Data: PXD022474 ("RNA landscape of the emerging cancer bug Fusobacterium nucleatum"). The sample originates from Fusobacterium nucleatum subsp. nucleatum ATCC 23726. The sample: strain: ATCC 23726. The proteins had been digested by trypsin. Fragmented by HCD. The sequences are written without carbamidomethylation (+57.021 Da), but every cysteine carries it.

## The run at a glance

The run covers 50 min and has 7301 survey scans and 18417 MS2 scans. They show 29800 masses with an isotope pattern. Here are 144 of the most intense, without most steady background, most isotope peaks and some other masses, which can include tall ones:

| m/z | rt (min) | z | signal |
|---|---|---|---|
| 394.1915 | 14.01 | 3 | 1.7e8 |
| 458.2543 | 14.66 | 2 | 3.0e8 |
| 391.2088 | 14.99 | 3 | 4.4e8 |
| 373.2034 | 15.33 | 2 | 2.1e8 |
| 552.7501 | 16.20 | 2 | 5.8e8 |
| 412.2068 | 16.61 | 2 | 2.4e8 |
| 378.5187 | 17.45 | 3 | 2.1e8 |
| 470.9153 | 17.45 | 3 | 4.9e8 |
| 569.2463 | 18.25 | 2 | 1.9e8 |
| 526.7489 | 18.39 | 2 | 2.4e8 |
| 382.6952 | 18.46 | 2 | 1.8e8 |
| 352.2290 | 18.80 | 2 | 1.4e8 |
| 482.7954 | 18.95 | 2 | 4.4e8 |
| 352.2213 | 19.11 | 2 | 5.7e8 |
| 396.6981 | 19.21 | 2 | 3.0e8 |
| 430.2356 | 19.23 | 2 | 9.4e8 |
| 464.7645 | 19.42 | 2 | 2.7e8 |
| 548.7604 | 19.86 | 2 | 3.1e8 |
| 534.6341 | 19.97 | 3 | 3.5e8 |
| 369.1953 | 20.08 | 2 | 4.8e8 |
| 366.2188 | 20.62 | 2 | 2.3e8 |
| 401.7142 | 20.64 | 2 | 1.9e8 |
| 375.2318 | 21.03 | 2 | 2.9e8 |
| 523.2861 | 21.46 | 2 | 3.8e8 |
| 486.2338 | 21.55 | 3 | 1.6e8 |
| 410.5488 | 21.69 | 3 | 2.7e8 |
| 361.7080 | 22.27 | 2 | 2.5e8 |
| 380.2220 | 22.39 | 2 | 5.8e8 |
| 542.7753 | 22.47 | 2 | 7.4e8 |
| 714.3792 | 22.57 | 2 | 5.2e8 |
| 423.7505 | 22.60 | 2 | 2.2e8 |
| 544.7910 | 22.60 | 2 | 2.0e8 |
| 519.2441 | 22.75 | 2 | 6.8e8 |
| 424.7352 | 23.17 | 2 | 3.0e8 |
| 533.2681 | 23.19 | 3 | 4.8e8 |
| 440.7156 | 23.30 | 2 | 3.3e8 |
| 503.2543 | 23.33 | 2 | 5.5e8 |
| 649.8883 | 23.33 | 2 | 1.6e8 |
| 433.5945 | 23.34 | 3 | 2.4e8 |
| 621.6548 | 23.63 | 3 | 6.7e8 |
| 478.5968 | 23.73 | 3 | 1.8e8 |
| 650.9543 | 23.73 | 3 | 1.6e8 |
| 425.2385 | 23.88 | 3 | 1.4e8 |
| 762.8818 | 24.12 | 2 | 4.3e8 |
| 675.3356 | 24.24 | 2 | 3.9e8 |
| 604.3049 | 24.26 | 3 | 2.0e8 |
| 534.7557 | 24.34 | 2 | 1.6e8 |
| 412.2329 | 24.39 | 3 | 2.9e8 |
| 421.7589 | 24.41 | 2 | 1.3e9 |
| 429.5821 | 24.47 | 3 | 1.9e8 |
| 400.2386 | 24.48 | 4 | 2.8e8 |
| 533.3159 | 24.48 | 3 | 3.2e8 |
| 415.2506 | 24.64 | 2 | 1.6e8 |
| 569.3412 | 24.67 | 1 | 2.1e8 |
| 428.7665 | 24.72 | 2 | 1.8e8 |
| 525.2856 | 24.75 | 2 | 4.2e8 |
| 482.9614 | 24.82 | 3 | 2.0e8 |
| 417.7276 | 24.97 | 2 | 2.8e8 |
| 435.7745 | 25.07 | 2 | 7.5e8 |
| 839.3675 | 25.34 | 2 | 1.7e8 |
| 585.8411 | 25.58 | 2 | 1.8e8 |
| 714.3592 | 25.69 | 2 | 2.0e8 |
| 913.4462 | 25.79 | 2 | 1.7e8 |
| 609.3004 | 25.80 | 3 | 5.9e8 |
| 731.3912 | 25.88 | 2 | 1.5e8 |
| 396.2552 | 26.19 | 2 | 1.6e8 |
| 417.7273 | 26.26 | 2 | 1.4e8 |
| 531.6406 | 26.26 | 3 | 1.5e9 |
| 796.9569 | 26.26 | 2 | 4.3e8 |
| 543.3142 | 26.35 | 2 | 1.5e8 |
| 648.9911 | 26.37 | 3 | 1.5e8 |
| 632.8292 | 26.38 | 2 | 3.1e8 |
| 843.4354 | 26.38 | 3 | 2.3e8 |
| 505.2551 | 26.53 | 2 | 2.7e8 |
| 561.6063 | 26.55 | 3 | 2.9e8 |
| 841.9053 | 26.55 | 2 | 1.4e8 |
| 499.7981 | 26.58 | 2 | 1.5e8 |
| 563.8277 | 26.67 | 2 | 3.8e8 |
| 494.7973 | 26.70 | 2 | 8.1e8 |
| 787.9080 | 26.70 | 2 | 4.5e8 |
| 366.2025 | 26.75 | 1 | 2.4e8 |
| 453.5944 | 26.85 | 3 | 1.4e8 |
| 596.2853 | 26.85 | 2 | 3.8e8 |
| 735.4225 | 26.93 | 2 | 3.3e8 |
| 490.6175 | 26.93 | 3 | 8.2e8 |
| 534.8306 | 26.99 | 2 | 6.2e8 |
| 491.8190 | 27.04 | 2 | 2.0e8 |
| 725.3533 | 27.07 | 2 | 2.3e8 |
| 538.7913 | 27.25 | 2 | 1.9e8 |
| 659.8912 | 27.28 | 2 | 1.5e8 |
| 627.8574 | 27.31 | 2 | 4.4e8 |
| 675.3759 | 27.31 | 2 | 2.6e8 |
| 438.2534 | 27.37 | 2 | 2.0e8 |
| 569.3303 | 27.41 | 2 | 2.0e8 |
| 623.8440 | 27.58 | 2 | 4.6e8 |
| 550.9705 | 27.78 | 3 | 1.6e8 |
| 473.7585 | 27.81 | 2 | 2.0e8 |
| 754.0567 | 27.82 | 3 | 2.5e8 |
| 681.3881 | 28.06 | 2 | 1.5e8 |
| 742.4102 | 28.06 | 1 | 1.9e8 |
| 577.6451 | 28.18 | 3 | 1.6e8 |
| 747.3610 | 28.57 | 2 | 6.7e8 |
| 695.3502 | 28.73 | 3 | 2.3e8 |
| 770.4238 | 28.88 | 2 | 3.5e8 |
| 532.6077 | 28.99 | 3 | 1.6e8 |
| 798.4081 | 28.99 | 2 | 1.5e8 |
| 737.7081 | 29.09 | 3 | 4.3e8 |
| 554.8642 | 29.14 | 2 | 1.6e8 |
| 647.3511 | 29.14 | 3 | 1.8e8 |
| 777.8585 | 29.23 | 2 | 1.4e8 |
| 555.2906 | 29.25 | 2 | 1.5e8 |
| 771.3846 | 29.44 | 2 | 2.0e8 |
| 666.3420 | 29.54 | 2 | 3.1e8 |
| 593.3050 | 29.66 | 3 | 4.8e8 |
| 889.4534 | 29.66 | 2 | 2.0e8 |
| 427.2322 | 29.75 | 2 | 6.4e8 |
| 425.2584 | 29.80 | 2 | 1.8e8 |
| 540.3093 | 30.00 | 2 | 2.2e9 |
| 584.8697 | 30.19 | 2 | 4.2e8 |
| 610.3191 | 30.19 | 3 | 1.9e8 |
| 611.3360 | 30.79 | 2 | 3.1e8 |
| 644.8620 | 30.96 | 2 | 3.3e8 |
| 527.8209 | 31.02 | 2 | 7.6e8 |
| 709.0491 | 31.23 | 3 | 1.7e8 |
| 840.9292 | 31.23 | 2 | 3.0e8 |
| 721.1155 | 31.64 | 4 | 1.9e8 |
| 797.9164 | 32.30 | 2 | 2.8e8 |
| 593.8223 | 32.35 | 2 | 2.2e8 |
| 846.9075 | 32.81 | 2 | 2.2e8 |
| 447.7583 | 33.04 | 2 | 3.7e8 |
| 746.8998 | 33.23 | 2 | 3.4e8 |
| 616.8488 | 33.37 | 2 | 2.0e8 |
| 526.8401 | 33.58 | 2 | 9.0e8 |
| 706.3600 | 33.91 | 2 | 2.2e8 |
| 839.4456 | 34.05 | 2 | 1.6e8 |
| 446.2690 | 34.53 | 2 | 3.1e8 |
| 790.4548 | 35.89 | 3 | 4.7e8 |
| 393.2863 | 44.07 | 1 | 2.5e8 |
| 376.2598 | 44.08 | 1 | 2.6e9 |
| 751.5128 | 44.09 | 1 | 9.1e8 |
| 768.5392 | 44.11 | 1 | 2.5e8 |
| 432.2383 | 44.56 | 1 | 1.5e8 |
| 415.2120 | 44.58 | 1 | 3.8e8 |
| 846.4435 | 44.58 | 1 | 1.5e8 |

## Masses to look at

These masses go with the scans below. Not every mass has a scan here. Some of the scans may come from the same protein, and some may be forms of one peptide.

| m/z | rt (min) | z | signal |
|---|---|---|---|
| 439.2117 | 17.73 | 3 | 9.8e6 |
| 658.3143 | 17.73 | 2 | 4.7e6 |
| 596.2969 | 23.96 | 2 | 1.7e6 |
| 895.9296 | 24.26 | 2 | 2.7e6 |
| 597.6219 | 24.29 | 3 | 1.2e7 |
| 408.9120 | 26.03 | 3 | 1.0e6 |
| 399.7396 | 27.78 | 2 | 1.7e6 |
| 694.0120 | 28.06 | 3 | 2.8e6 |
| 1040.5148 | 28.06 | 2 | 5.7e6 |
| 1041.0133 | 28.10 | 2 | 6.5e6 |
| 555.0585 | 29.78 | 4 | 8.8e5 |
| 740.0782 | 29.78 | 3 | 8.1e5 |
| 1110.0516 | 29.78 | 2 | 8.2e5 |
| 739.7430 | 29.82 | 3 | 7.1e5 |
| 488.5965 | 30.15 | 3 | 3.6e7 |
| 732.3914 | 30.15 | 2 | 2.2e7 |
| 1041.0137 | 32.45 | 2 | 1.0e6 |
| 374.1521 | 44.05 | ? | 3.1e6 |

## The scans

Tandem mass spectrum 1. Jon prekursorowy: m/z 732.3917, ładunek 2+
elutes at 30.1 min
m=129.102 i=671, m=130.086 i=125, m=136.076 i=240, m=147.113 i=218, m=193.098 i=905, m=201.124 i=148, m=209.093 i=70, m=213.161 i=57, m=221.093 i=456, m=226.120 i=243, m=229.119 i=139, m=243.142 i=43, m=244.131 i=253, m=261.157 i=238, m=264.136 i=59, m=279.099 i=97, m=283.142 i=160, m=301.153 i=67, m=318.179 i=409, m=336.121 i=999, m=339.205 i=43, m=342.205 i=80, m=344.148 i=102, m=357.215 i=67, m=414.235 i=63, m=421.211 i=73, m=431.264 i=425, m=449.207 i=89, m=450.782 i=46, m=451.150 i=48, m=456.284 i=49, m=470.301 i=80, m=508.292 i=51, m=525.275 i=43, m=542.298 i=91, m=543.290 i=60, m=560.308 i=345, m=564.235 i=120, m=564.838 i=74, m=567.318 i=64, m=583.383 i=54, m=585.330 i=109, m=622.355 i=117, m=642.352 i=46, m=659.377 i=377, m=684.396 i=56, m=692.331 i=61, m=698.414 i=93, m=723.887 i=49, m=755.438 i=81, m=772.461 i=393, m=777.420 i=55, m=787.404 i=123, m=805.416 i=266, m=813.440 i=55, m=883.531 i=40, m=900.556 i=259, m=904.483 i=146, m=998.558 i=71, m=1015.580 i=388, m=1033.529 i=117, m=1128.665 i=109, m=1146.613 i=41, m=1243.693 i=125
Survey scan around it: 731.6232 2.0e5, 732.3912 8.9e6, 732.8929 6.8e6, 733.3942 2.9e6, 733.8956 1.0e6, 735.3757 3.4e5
Fragment assignments:
129.102 y1-H2O
130.086 y1-NH3
136.076 imm(Y)
147.113 y1
193.098 a2
201.124 DL-CO internal
213.161 LV internal
221.093 b2
229.119 DL internal
244.131 y2-NH3
261.157 y2
279.099 YD internal
301.153 y3-NH3
318.179 y3
336.121 b3
342.205 LVE internal
344.148 DLD internal
357.215 LDK internal
414.235 y4-NH3
421.211 a4
431.264 y4
449.207 b4
450.782 y8++
456.284 DKLV internal
470.301 LDKL internal
508.292 y9++
542.298 y5-H2O
560.308 y5
564.235 b5
564.838 y10++
622.355 y11++
642.352 y6-NH3
659.377 y6
692.331 b6
723.887 precursor-NH3++
755.438 y7-NH3
772.461 y7
777.420 a7
787.404 b7-H2O
805.416 b7
883.531 y8-NH3
900.556 y8
904.483 b8
998.558 y9-NH3
1015.580 y9
1033.529 b9
1128.665 y10
1146.613 b10
1243.693 y11
Proposed peptide: GYDLDKLVELGNK - very strong
Source protein: phosphoenolpyruvate--glycerone phosphotransferase (dhaK, D5RCT7)

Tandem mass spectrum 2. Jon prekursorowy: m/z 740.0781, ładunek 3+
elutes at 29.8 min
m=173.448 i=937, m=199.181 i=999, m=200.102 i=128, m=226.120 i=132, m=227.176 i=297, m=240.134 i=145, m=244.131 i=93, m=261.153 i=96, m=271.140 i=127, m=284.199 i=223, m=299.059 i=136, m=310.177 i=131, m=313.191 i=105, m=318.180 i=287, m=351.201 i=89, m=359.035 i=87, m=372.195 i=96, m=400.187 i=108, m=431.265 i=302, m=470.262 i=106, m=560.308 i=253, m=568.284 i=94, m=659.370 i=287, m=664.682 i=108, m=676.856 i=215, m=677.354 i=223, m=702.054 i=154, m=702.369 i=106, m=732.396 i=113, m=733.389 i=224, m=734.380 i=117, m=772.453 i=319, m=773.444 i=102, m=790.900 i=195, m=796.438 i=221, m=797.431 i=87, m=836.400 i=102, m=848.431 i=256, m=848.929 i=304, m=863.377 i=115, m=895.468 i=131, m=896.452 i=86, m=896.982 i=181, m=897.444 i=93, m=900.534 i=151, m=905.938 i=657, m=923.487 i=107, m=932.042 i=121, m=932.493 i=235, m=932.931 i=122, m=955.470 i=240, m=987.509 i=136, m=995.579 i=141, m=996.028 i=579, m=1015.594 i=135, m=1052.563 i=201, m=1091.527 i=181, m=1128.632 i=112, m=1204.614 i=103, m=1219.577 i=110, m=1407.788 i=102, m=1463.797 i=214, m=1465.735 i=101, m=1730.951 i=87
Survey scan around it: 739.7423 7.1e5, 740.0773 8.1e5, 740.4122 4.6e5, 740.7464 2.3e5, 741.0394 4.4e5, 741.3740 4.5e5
Fragment assignments:
199.181 a2
200.102 GAA internal
227.176 b2
244.131 y2-NH3
261.153 y2
271.140 GAAA internal
284.199 b3
318.180 y3
431.265 y4
560.308 y5
659.370 y6
702.054 y20+++
732.396 y13++
772.453 y7
796.438 y14++
900.534 y8
923.487 y17-NH3++
987.509 y19-NH3++
996.028 y19++
1015.594 y9
1052.563 y20++
1463.797 y13
Proposed peptide: ILGAAAEKGYDLDKLVELGNK picked at isotope +1 - very strong
Source protein: phosphoenolpyruvate--glycerone phosphotransferase (dhaK, D5RCT7)

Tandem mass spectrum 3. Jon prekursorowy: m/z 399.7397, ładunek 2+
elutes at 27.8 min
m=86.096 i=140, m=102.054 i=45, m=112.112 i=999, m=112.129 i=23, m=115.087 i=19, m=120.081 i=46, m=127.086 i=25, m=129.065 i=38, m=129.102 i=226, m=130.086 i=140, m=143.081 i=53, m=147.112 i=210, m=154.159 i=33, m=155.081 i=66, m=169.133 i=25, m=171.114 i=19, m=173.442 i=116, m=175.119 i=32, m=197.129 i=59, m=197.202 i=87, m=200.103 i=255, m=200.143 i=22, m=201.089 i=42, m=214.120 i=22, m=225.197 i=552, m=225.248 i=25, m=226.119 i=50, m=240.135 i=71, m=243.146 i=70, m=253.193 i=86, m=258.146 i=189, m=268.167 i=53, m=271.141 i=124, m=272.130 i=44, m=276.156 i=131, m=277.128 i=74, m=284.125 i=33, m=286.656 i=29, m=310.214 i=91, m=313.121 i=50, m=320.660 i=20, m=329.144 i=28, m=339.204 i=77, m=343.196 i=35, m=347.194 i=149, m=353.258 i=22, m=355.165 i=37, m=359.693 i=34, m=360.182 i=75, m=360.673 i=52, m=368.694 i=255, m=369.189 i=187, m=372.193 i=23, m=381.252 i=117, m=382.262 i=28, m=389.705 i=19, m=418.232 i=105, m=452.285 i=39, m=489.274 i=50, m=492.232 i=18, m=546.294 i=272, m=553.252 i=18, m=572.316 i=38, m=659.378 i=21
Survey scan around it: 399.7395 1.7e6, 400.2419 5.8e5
Fragment assignments:
86.096 imm(L/I)
102.054 imm(E)
112.112 a1
115.087 AA-CO internal
129.065 GA internal
129.102 y1-H2O
130.086 y1-NH3
143.081 AA internal
147.112 y1
171.114 LG internal
200.103 GAA internal
201.089 AE internal
214.120 AAA internal
225.197 a2
253.193 b2
258.146 y2-H2O
271.141 GAAA internal
276.156 y2
310.214 b3
347.194 y3
353.258 a4
381.252 b4
418.232 y4
452.285 b5
489.274 y5
546.294 y6
659.378 y7
Proposed peptide: [Delta:H(2)C(2)]-ILGAAAEK - strong
Source protein: phosphoenolpyruvate--glycerone phosphotransferase (dhaK, D5RCT7)

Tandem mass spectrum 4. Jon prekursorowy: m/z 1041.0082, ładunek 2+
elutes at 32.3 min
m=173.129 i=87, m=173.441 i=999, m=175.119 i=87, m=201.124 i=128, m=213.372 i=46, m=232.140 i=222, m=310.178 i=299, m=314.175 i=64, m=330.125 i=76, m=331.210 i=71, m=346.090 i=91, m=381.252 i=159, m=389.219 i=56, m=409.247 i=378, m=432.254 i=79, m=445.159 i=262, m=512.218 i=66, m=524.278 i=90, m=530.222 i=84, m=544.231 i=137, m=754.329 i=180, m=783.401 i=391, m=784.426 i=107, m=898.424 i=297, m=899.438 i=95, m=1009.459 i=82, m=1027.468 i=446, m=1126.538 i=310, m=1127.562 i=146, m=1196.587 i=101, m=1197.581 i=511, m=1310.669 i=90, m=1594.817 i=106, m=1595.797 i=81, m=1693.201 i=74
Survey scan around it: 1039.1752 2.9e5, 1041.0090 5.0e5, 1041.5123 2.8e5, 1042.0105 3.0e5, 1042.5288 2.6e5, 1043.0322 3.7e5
Fragment assignments:
173.129 TV-CO internal
175.119 y1
201.124 TV internal
232.140 y2
310.178 b3-NH3
331.210 y3
346.090 DDD internal
409.247 b4-NH3
432.254 y4
445.159 VDDD internal
524.278 b5-NH3
754.329 b7-NH3
783.401 y7
898.424 y8
1009.459 y9-H2O
1027.468 y9
1126.538 y10
1197.581 y11
1310.669 y12
Proposed peptide: QVVVDDDIAVEN[Deamidated]STYTVGR - very strong
Source protein: phosphoenolpyruvate--glycerone phosphotransferase (dhaK, D5RCT7)

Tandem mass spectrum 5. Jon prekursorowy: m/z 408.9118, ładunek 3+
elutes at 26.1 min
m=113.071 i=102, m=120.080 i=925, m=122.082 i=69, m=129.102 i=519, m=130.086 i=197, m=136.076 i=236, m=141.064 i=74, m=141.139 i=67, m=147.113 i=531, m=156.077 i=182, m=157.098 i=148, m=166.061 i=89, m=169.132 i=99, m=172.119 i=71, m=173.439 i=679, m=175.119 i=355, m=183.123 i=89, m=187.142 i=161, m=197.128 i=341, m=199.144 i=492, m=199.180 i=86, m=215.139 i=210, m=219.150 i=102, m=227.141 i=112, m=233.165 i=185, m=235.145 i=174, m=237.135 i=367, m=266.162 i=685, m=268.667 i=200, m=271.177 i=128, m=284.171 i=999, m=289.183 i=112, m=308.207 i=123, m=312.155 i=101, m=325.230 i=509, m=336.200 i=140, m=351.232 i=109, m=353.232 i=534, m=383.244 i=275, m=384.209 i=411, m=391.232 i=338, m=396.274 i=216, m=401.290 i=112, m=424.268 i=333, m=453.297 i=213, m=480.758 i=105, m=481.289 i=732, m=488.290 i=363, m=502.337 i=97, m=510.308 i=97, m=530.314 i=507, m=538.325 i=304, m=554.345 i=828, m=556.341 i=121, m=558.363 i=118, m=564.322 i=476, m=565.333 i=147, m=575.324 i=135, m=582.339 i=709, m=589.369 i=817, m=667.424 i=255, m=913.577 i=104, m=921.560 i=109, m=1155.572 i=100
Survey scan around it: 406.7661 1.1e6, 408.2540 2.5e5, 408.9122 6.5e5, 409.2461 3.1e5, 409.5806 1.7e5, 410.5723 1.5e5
Fragment assignments:
120.080 imm(F)
129.102 y1-H2O
130.086 y1-NH3
147.113 y1
183.123 b1
266.162 y2-H2O
284.171 y2
325.230 a3
336.200 b3-NH3
353.232 b3
383.244 y3
396.274 a4
424.268 b4
453.297 a5
481.289 b5
530.314 y4
554.345 a6
564.322 b6-H2O
582.339 b6
Proposed peptide: [Delta:H(2)C(2)]-RGIAGTIFVHK - moderate
Source protein: phosphoenolpyruvate--glycerone phosphotransferase (dhaK, D5RCT7), if the peptide is right

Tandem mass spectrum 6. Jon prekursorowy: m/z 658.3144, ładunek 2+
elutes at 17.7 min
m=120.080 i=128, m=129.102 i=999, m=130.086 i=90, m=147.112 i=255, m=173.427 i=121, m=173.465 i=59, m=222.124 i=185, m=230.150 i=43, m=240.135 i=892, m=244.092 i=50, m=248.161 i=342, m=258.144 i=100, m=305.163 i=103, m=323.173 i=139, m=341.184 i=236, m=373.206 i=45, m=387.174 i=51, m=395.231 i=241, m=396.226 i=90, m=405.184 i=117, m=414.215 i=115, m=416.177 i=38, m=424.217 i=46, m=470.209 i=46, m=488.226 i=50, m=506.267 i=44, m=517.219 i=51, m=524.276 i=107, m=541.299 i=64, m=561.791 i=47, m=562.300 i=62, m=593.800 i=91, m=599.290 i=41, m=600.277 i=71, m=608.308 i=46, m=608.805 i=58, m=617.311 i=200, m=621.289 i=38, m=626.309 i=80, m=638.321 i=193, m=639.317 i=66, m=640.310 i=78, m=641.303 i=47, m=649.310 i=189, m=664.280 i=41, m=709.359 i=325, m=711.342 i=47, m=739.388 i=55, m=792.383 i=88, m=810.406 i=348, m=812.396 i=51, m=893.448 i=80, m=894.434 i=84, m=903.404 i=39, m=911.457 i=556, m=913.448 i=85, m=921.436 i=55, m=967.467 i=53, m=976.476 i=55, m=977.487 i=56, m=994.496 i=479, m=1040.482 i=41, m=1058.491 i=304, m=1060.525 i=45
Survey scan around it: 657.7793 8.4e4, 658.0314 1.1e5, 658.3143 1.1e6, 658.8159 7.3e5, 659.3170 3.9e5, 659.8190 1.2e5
Fragment assignments:
120.080 imm(F)
129.102 y1-H2O
130.086 y1-NH3
147.112 y1
230.150 a2
240.135 b2-H2O
244.092 NE internal
248.161 y2
258.144 b2
341.184 b3-CH4SO
387.174 b3-H2O
395.231 y3
405.184 b3
488.226 b4-H2O
506.267 y4-H2O
524.276 y4
593.800 y10++
621.289 y5-NH3
638.321 y5
649.310 precursor-H2O++
709.359 y6
792.383 y7-H2O
810.406 y7
893.448 y8-H2O
894.434 y8-NH3
903.404 b8-H2O
911.457 y8
994.496 y9-CH4SO
1040.482 y9-H2O
1058.491 y9
Proposed peptide: EKM[Oxidation]TTANEFTK - very strong
Source protein: phosphoenolpyruvate--glycerone phosphotransferase (dhaK, D5RCT7)

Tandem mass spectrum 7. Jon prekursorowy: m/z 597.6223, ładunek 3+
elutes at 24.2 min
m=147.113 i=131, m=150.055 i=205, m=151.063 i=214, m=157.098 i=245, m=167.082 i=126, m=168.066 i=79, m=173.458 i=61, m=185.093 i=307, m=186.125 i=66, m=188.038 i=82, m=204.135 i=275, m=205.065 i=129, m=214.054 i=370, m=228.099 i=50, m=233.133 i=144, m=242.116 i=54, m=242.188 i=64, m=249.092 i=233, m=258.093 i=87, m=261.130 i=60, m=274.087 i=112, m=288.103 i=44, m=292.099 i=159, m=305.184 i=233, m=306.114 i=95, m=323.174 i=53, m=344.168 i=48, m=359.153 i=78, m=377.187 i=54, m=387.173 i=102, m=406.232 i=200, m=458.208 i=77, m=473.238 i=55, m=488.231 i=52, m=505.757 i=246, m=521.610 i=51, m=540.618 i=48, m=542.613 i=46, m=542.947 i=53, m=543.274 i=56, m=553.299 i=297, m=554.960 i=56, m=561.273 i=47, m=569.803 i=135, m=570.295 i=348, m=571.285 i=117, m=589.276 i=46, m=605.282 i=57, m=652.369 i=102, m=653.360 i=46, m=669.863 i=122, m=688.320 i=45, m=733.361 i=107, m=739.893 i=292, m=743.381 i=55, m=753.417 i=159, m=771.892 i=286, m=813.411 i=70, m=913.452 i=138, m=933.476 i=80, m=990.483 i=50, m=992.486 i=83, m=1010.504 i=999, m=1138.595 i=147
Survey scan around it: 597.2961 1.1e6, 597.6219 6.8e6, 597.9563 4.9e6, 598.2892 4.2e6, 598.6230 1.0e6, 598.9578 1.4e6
Fragment assignments:
147.113 y1
185.093 b2-CH4SO
186.125 y2-H2O
204.135 y2
205.065 M[Oxidation]G internal
242.116 b3-CH4SO
242.188 LK internal
249.092 b2
258.093 PC internal
274.087 GM[Oxidation]S-H2O internal
288.103 b3-H2O
292.099 GM[Oxidation]S internal
305.184 y3
306.114 b3
406.232 y4
458.208 PCTV internal
505.757 y9++
553.299 y5
569.803 y10++
605.282 PCTVF internal
652.369 y6
669.863 y12++
739.893 y14-CH4SO++
743.381 y13++
753.417 y7
771.892 y14++
913.452 y8
992.486 y9-H2O
1010.504 y9
1138.595 y10
Proposed peptide: TM[Oxidation]GM[Oxidation]SLKPCTVFTTGK - very strong
Source protein: phosphoenolpyruvate--glycerone phosphotransferase (dhaK, D5RCT7)

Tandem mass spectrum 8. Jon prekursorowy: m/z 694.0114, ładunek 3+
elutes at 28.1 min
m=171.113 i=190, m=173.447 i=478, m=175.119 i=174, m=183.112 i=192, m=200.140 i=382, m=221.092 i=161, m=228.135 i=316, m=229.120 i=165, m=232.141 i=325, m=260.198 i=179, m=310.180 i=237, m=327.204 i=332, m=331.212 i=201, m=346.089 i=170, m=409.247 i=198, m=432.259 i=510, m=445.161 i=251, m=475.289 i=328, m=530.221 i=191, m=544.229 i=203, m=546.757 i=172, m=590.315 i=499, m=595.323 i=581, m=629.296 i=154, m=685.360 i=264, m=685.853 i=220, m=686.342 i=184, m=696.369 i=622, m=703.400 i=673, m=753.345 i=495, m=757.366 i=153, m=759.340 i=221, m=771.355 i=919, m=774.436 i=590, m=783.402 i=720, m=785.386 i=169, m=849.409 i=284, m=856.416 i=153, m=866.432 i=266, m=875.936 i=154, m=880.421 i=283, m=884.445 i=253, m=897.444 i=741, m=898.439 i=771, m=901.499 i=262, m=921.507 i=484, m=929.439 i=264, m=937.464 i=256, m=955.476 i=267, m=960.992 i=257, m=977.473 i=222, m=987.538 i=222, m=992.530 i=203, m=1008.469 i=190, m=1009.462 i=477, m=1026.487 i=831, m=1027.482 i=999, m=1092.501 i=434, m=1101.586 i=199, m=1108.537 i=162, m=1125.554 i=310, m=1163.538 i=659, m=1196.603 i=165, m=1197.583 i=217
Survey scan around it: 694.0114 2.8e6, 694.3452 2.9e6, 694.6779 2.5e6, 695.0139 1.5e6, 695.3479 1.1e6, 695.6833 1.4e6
Relative to scan 4, the neutral mass is about 0.99 Da lighter. The peaks in common include that scan's y1, y2, y3, y4 and y7. Moved by the same mass: that scan's y8 to 897.444, y9 to 1026.487, y10 to 1125.554, y11 to 1196.603.
Fragment assignments:
171.113 AV internal
175.119 y1
200.140 a2
228.135 b2
229.120 DI internal
232.141 y2
310.180 b3-NH3
327.204 b3
331.212 y3
346.089 DDD internal
409.247 b4-NH3
432.259 y4
445.161 VDDD internal
595.323 y5
696.369 y6
753.345 b7-H2O
771.355 b7
783.402 y7
866.432 b8-H2O
880.421 y8-NH3
884.445 b8
897.444 y8
937.464 b9-H2O
955.476 b9
1008.469 y9-H2O
1009.462 y9-NH3
1026.487 y9
1027.482 y9 M+1
1108.537 y10-NH3
1125.554 y10
1196.603 y11
Proposed peptide: QVVVDDDIAVENSTYTVGR - very strong
Source protein: phosphoenolpyruvate--glycerone phosphotransferase (dhaK, D5RCT7)

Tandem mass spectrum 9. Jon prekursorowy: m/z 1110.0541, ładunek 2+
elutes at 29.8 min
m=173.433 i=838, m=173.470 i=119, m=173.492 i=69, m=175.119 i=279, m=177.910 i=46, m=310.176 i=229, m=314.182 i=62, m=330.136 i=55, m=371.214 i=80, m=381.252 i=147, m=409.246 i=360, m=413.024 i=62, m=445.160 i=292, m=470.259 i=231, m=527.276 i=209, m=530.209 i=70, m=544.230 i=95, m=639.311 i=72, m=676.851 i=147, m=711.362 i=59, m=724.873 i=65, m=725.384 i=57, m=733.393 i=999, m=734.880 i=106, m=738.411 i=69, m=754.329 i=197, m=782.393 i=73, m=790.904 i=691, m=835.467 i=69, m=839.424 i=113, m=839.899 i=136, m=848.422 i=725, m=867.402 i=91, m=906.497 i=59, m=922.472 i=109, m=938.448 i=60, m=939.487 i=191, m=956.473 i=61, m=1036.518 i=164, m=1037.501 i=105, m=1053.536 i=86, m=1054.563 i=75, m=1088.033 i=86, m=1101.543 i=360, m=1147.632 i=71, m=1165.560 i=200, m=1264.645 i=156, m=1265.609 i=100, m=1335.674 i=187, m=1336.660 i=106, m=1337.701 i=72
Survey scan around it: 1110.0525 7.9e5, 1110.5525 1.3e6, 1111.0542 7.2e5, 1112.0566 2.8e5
Fragment assignments:
175.119 y1
310.176 b3
371.214 y3-NH3
381.252 a4
409.246 b4
445.160 VDDD internal
639.311 b6
676.851 y12++
724.873 y13-NH3++
733.393 y13++
754.329 b7
782.393 y14-NH3++
790.904 y14++
839.424 y15-H2O++
839.899 y15-NH3++
848.422 y15++
867.402 b8
922.472 y8-NH3
938.448 b9
939.487 y8
1036.518 y9-NH3
1037.501 b10
1053.536 y9
1101.543 precursor-NH3++
1165.560 y10-NH3
1264.645 y11-NH3
1335.674 y12-NH3
Proposed peptide: [Gln->pyro-Glu]-QVVVDDDIAVENSTYTVGRR - very strong
Source protein: phosphoenolpyruvate--glycerone phosphotransferase (dhaK, D5RCT7)

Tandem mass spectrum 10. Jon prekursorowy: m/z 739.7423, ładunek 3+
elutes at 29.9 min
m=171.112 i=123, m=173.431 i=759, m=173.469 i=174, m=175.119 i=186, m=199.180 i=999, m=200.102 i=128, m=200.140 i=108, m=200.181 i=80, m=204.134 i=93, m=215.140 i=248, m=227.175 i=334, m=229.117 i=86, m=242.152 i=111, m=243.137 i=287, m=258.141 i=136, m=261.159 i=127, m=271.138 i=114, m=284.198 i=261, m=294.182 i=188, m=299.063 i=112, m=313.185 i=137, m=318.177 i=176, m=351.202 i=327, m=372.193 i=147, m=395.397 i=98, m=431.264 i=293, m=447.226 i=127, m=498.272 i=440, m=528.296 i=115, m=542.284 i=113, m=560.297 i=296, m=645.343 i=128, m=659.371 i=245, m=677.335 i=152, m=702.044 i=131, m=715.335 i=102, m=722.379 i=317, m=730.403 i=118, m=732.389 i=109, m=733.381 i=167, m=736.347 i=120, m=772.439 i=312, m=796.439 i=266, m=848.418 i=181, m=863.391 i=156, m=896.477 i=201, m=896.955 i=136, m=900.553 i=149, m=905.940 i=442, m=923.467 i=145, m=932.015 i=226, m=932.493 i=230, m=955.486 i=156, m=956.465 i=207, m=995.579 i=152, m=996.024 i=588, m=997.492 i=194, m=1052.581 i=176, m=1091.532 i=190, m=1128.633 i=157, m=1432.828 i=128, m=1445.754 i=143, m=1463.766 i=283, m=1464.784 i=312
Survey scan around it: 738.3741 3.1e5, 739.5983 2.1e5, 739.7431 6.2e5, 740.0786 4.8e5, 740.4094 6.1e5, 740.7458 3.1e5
Relative to scan 1, the neutral mass is about 753.44 Da heavier. Recurring here: that scan's y2, y3, y4, y5, y6 and y8. Shifted by that mass: scan 1's b6 to 1445.754 (b14 here).
Fragment assignments:
199.180 a2
200.102 GAA internal
200.181 a2 M+1
227.175 b2
261.159 y2
271.138 GAAA internal
284.198 b3
313.185 LGAA internal
318.177 y3
431.264 y4
542.284 y5-H2O
560.297 y5
645.343 y18+++
659.371 y6
702.044 y20+++
732.389 y13++
796.439 y14++
896.477 y16++
900.553 y8
996.024 y19++
1052.581 y20++
1445.754 b14
1463.766 y13
Proposed peptide: ILGAAAEKGYDLDKLVELGNK - very strong
Source protein: phosphoenolpyruvate--glycerone phosphotransferase (dhaK, D5RCT7)

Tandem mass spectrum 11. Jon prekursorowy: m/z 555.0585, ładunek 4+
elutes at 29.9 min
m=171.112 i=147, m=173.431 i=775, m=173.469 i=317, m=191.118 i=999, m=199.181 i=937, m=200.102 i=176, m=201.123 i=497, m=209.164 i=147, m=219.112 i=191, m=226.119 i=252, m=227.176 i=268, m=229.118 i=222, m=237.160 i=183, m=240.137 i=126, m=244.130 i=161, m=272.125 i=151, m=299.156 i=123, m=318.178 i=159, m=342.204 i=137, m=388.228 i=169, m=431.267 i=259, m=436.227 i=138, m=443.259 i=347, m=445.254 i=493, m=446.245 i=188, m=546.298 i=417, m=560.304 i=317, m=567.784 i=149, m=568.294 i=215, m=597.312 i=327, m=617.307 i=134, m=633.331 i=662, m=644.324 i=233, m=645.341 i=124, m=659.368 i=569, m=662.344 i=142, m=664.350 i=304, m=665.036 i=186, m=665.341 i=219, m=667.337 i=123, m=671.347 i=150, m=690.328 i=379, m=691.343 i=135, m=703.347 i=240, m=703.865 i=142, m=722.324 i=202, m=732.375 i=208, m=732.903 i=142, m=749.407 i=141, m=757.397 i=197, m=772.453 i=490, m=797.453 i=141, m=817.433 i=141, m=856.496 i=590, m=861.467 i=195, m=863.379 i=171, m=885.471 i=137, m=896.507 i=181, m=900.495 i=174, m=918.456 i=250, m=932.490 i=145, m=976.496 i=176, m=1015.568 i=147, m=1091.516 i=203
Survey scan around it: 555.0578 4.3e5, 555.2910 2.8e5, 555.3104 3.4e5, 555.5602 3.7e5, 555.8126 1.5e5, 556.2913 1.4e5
Same neutral mass as scan 10, in a different charge state and at about the same time. Recurring here: scan 10's b2, y3, y4, y5, y6 and y18+++.
Fragment assignments:
199.181 a2
200.102 GAA internal
209.164 b2-H2O
227.176 b2
244.130 y2-NH3
272.125 AAE internal
318.178 y3
431.267 y4
560.304 y5
645.341 y18+++
659.368 y6
664.350 y19+++
772.453 y7
885.471 b17-NH3++
1015.568 y9
Proposed peptide: ILGAAAEKGYDLDKLVELGNK - strong
Source protein: phosphoenolpyruvate--glycerone phosphotransferase (dhaK, D5RCT7)

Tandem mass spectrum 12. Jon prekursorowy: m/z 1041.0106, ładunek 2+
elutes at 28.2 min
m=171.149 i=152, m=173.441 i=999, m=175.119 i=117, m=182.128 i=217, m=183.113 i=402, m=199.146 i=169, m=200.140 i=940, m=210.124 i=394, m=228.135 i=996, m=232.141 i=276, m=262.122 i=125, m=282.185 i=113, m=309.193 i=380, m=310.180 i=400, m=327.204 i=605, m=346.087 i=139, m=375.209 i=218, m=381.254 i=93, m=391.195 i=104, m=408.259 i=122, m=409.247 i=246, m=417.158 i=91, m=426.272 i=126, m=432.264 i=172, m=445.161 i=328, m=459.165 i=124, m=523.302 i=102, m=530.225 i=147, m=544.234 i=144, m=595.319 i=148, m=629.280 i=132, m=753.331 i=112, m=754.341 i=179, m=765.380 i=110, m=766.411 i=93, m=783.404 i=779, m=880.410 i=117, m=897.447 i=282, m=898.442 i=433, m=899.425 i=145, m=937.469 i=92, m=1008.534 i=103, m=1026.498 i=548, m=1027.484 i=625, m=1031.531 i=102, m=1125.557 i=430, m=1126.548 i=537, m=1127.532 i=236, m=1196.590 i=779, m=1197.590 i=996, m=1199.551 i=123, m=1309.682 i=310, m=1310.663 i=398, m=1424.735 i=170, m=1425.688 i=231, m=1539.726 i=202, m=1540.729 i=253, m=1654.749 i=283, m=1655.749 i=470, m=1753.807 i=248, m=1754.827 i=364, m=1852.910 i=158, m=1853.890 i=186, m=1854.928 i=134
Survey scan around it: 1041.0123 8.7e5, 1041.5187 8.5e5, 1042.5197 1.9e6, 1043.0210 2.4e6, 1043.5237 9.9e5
Same precursor as scan 4, but 4 min earlier. The peaks in common include scan 4's y2, y4, y7, y8, y9, y10, y11 and y12.
Fragment assignments:
171.149 VV-CO internal
175.119 y1
199.146 VV internal
200.140 a2
210.124 b2-H2O
228.135 b2
232.141 y2
309.193 b3-H2O
310.180 b3-NH3
327.204 b3
408.259 b4-H2O
409.247 b4-NH3
426.272 b4
432.264 y4
445.161 VDDD internal
595.319 y5
753.331 b7-H2O
754.341 b7-NH3
765.380 y7-H2O
783.404 y7
880.410 y8-H2O
898.442 y8
937.469 b9-H2O
1027.484 y9
1126.548 y10
1197.590 y11
1310.663 y12
1425.688 y13
1540.729 y14
1655.749 y15
1754.827 y16
1853.890 y17
Proposed peptide: QVVVDDDIAVEN[Deamidated]STYTVGR - strong
Source protein: phosphoenolpyruvate--glycerone phosphotransferase (dhaK, D5RCT7)

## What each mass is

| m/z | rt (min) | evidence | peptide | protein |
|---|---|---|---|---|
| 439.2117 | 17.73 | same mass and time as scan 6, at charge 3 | EKM[Oxidation]TTANEFTK | dhaK |
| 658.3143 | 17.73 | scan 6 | EKM[Oxidation]TTANEFTK | dhaK |
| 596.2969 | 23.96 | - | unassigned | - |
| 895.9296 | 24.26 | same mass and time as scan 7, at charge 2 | TM[Oxidation]GM[Oxidation]SLKPCTVFTTGK | dhaK |
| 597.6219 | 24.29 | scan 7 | TM[Oxidation]GM[Oxidation]SLKPCTVFTTGK | dhaK |
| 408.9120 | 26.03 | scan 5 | [Delta:H(2)C(2)]-RGIAGTIFVHK (uncertain) | dhaK, if the peptide is right |
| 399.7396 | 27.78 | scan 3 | [Delta:H(2)C(2)]-ILGAAAEK | dhaK |
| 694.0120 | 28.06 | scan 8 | QVVVDDDIAVENSTYTVGR | dhaK |
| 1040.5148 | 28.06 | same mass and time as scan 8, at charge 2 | QVVVDDDIAVENSTYTVGR | dhaK |
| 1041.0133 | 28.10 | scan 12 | QVVVDDDIAVEN[Deamidated]STYTVGR | dhaK |
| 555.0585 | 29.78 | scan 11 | ILGAAAEKGYDLDKLVELGNK | dhaK |
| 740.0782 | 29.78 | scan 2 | ILGAAAEKGYDLDKLVELGNK picked at isotope +1 | dhaK |
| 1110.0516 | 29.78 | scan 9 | [Gln->pyro-Glu]-QVVVDDDIAVENSTYTVGRR | dhaK |
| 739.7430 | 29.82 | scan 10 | ILGAAAEKGYDLDKLVELGNK | dhaK |
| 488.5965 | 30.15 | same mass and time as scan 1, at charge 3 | GYDLDKLVELGNK | dhaK |
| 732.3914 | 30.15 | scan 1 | GYDLDKLVELGNK | dhaK |
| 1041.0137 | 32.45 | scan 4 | QVVVDDDIAVEN[Deamidated]STYTVGR | dhaK |
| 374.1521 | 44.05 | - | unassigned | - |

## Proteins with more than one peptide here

- Scans 1, 2, 3, 4, 6, 7, 8, 9, 10, 11 and 12: 7 peptides of phosphoenolpyruvate--glycerone phosphotransferase (dhaK, D5RCT7). These scans cover residues 129-148, 159-179, 186-201 and 226-236 of its 328 residues. Scan 5 may belong here too.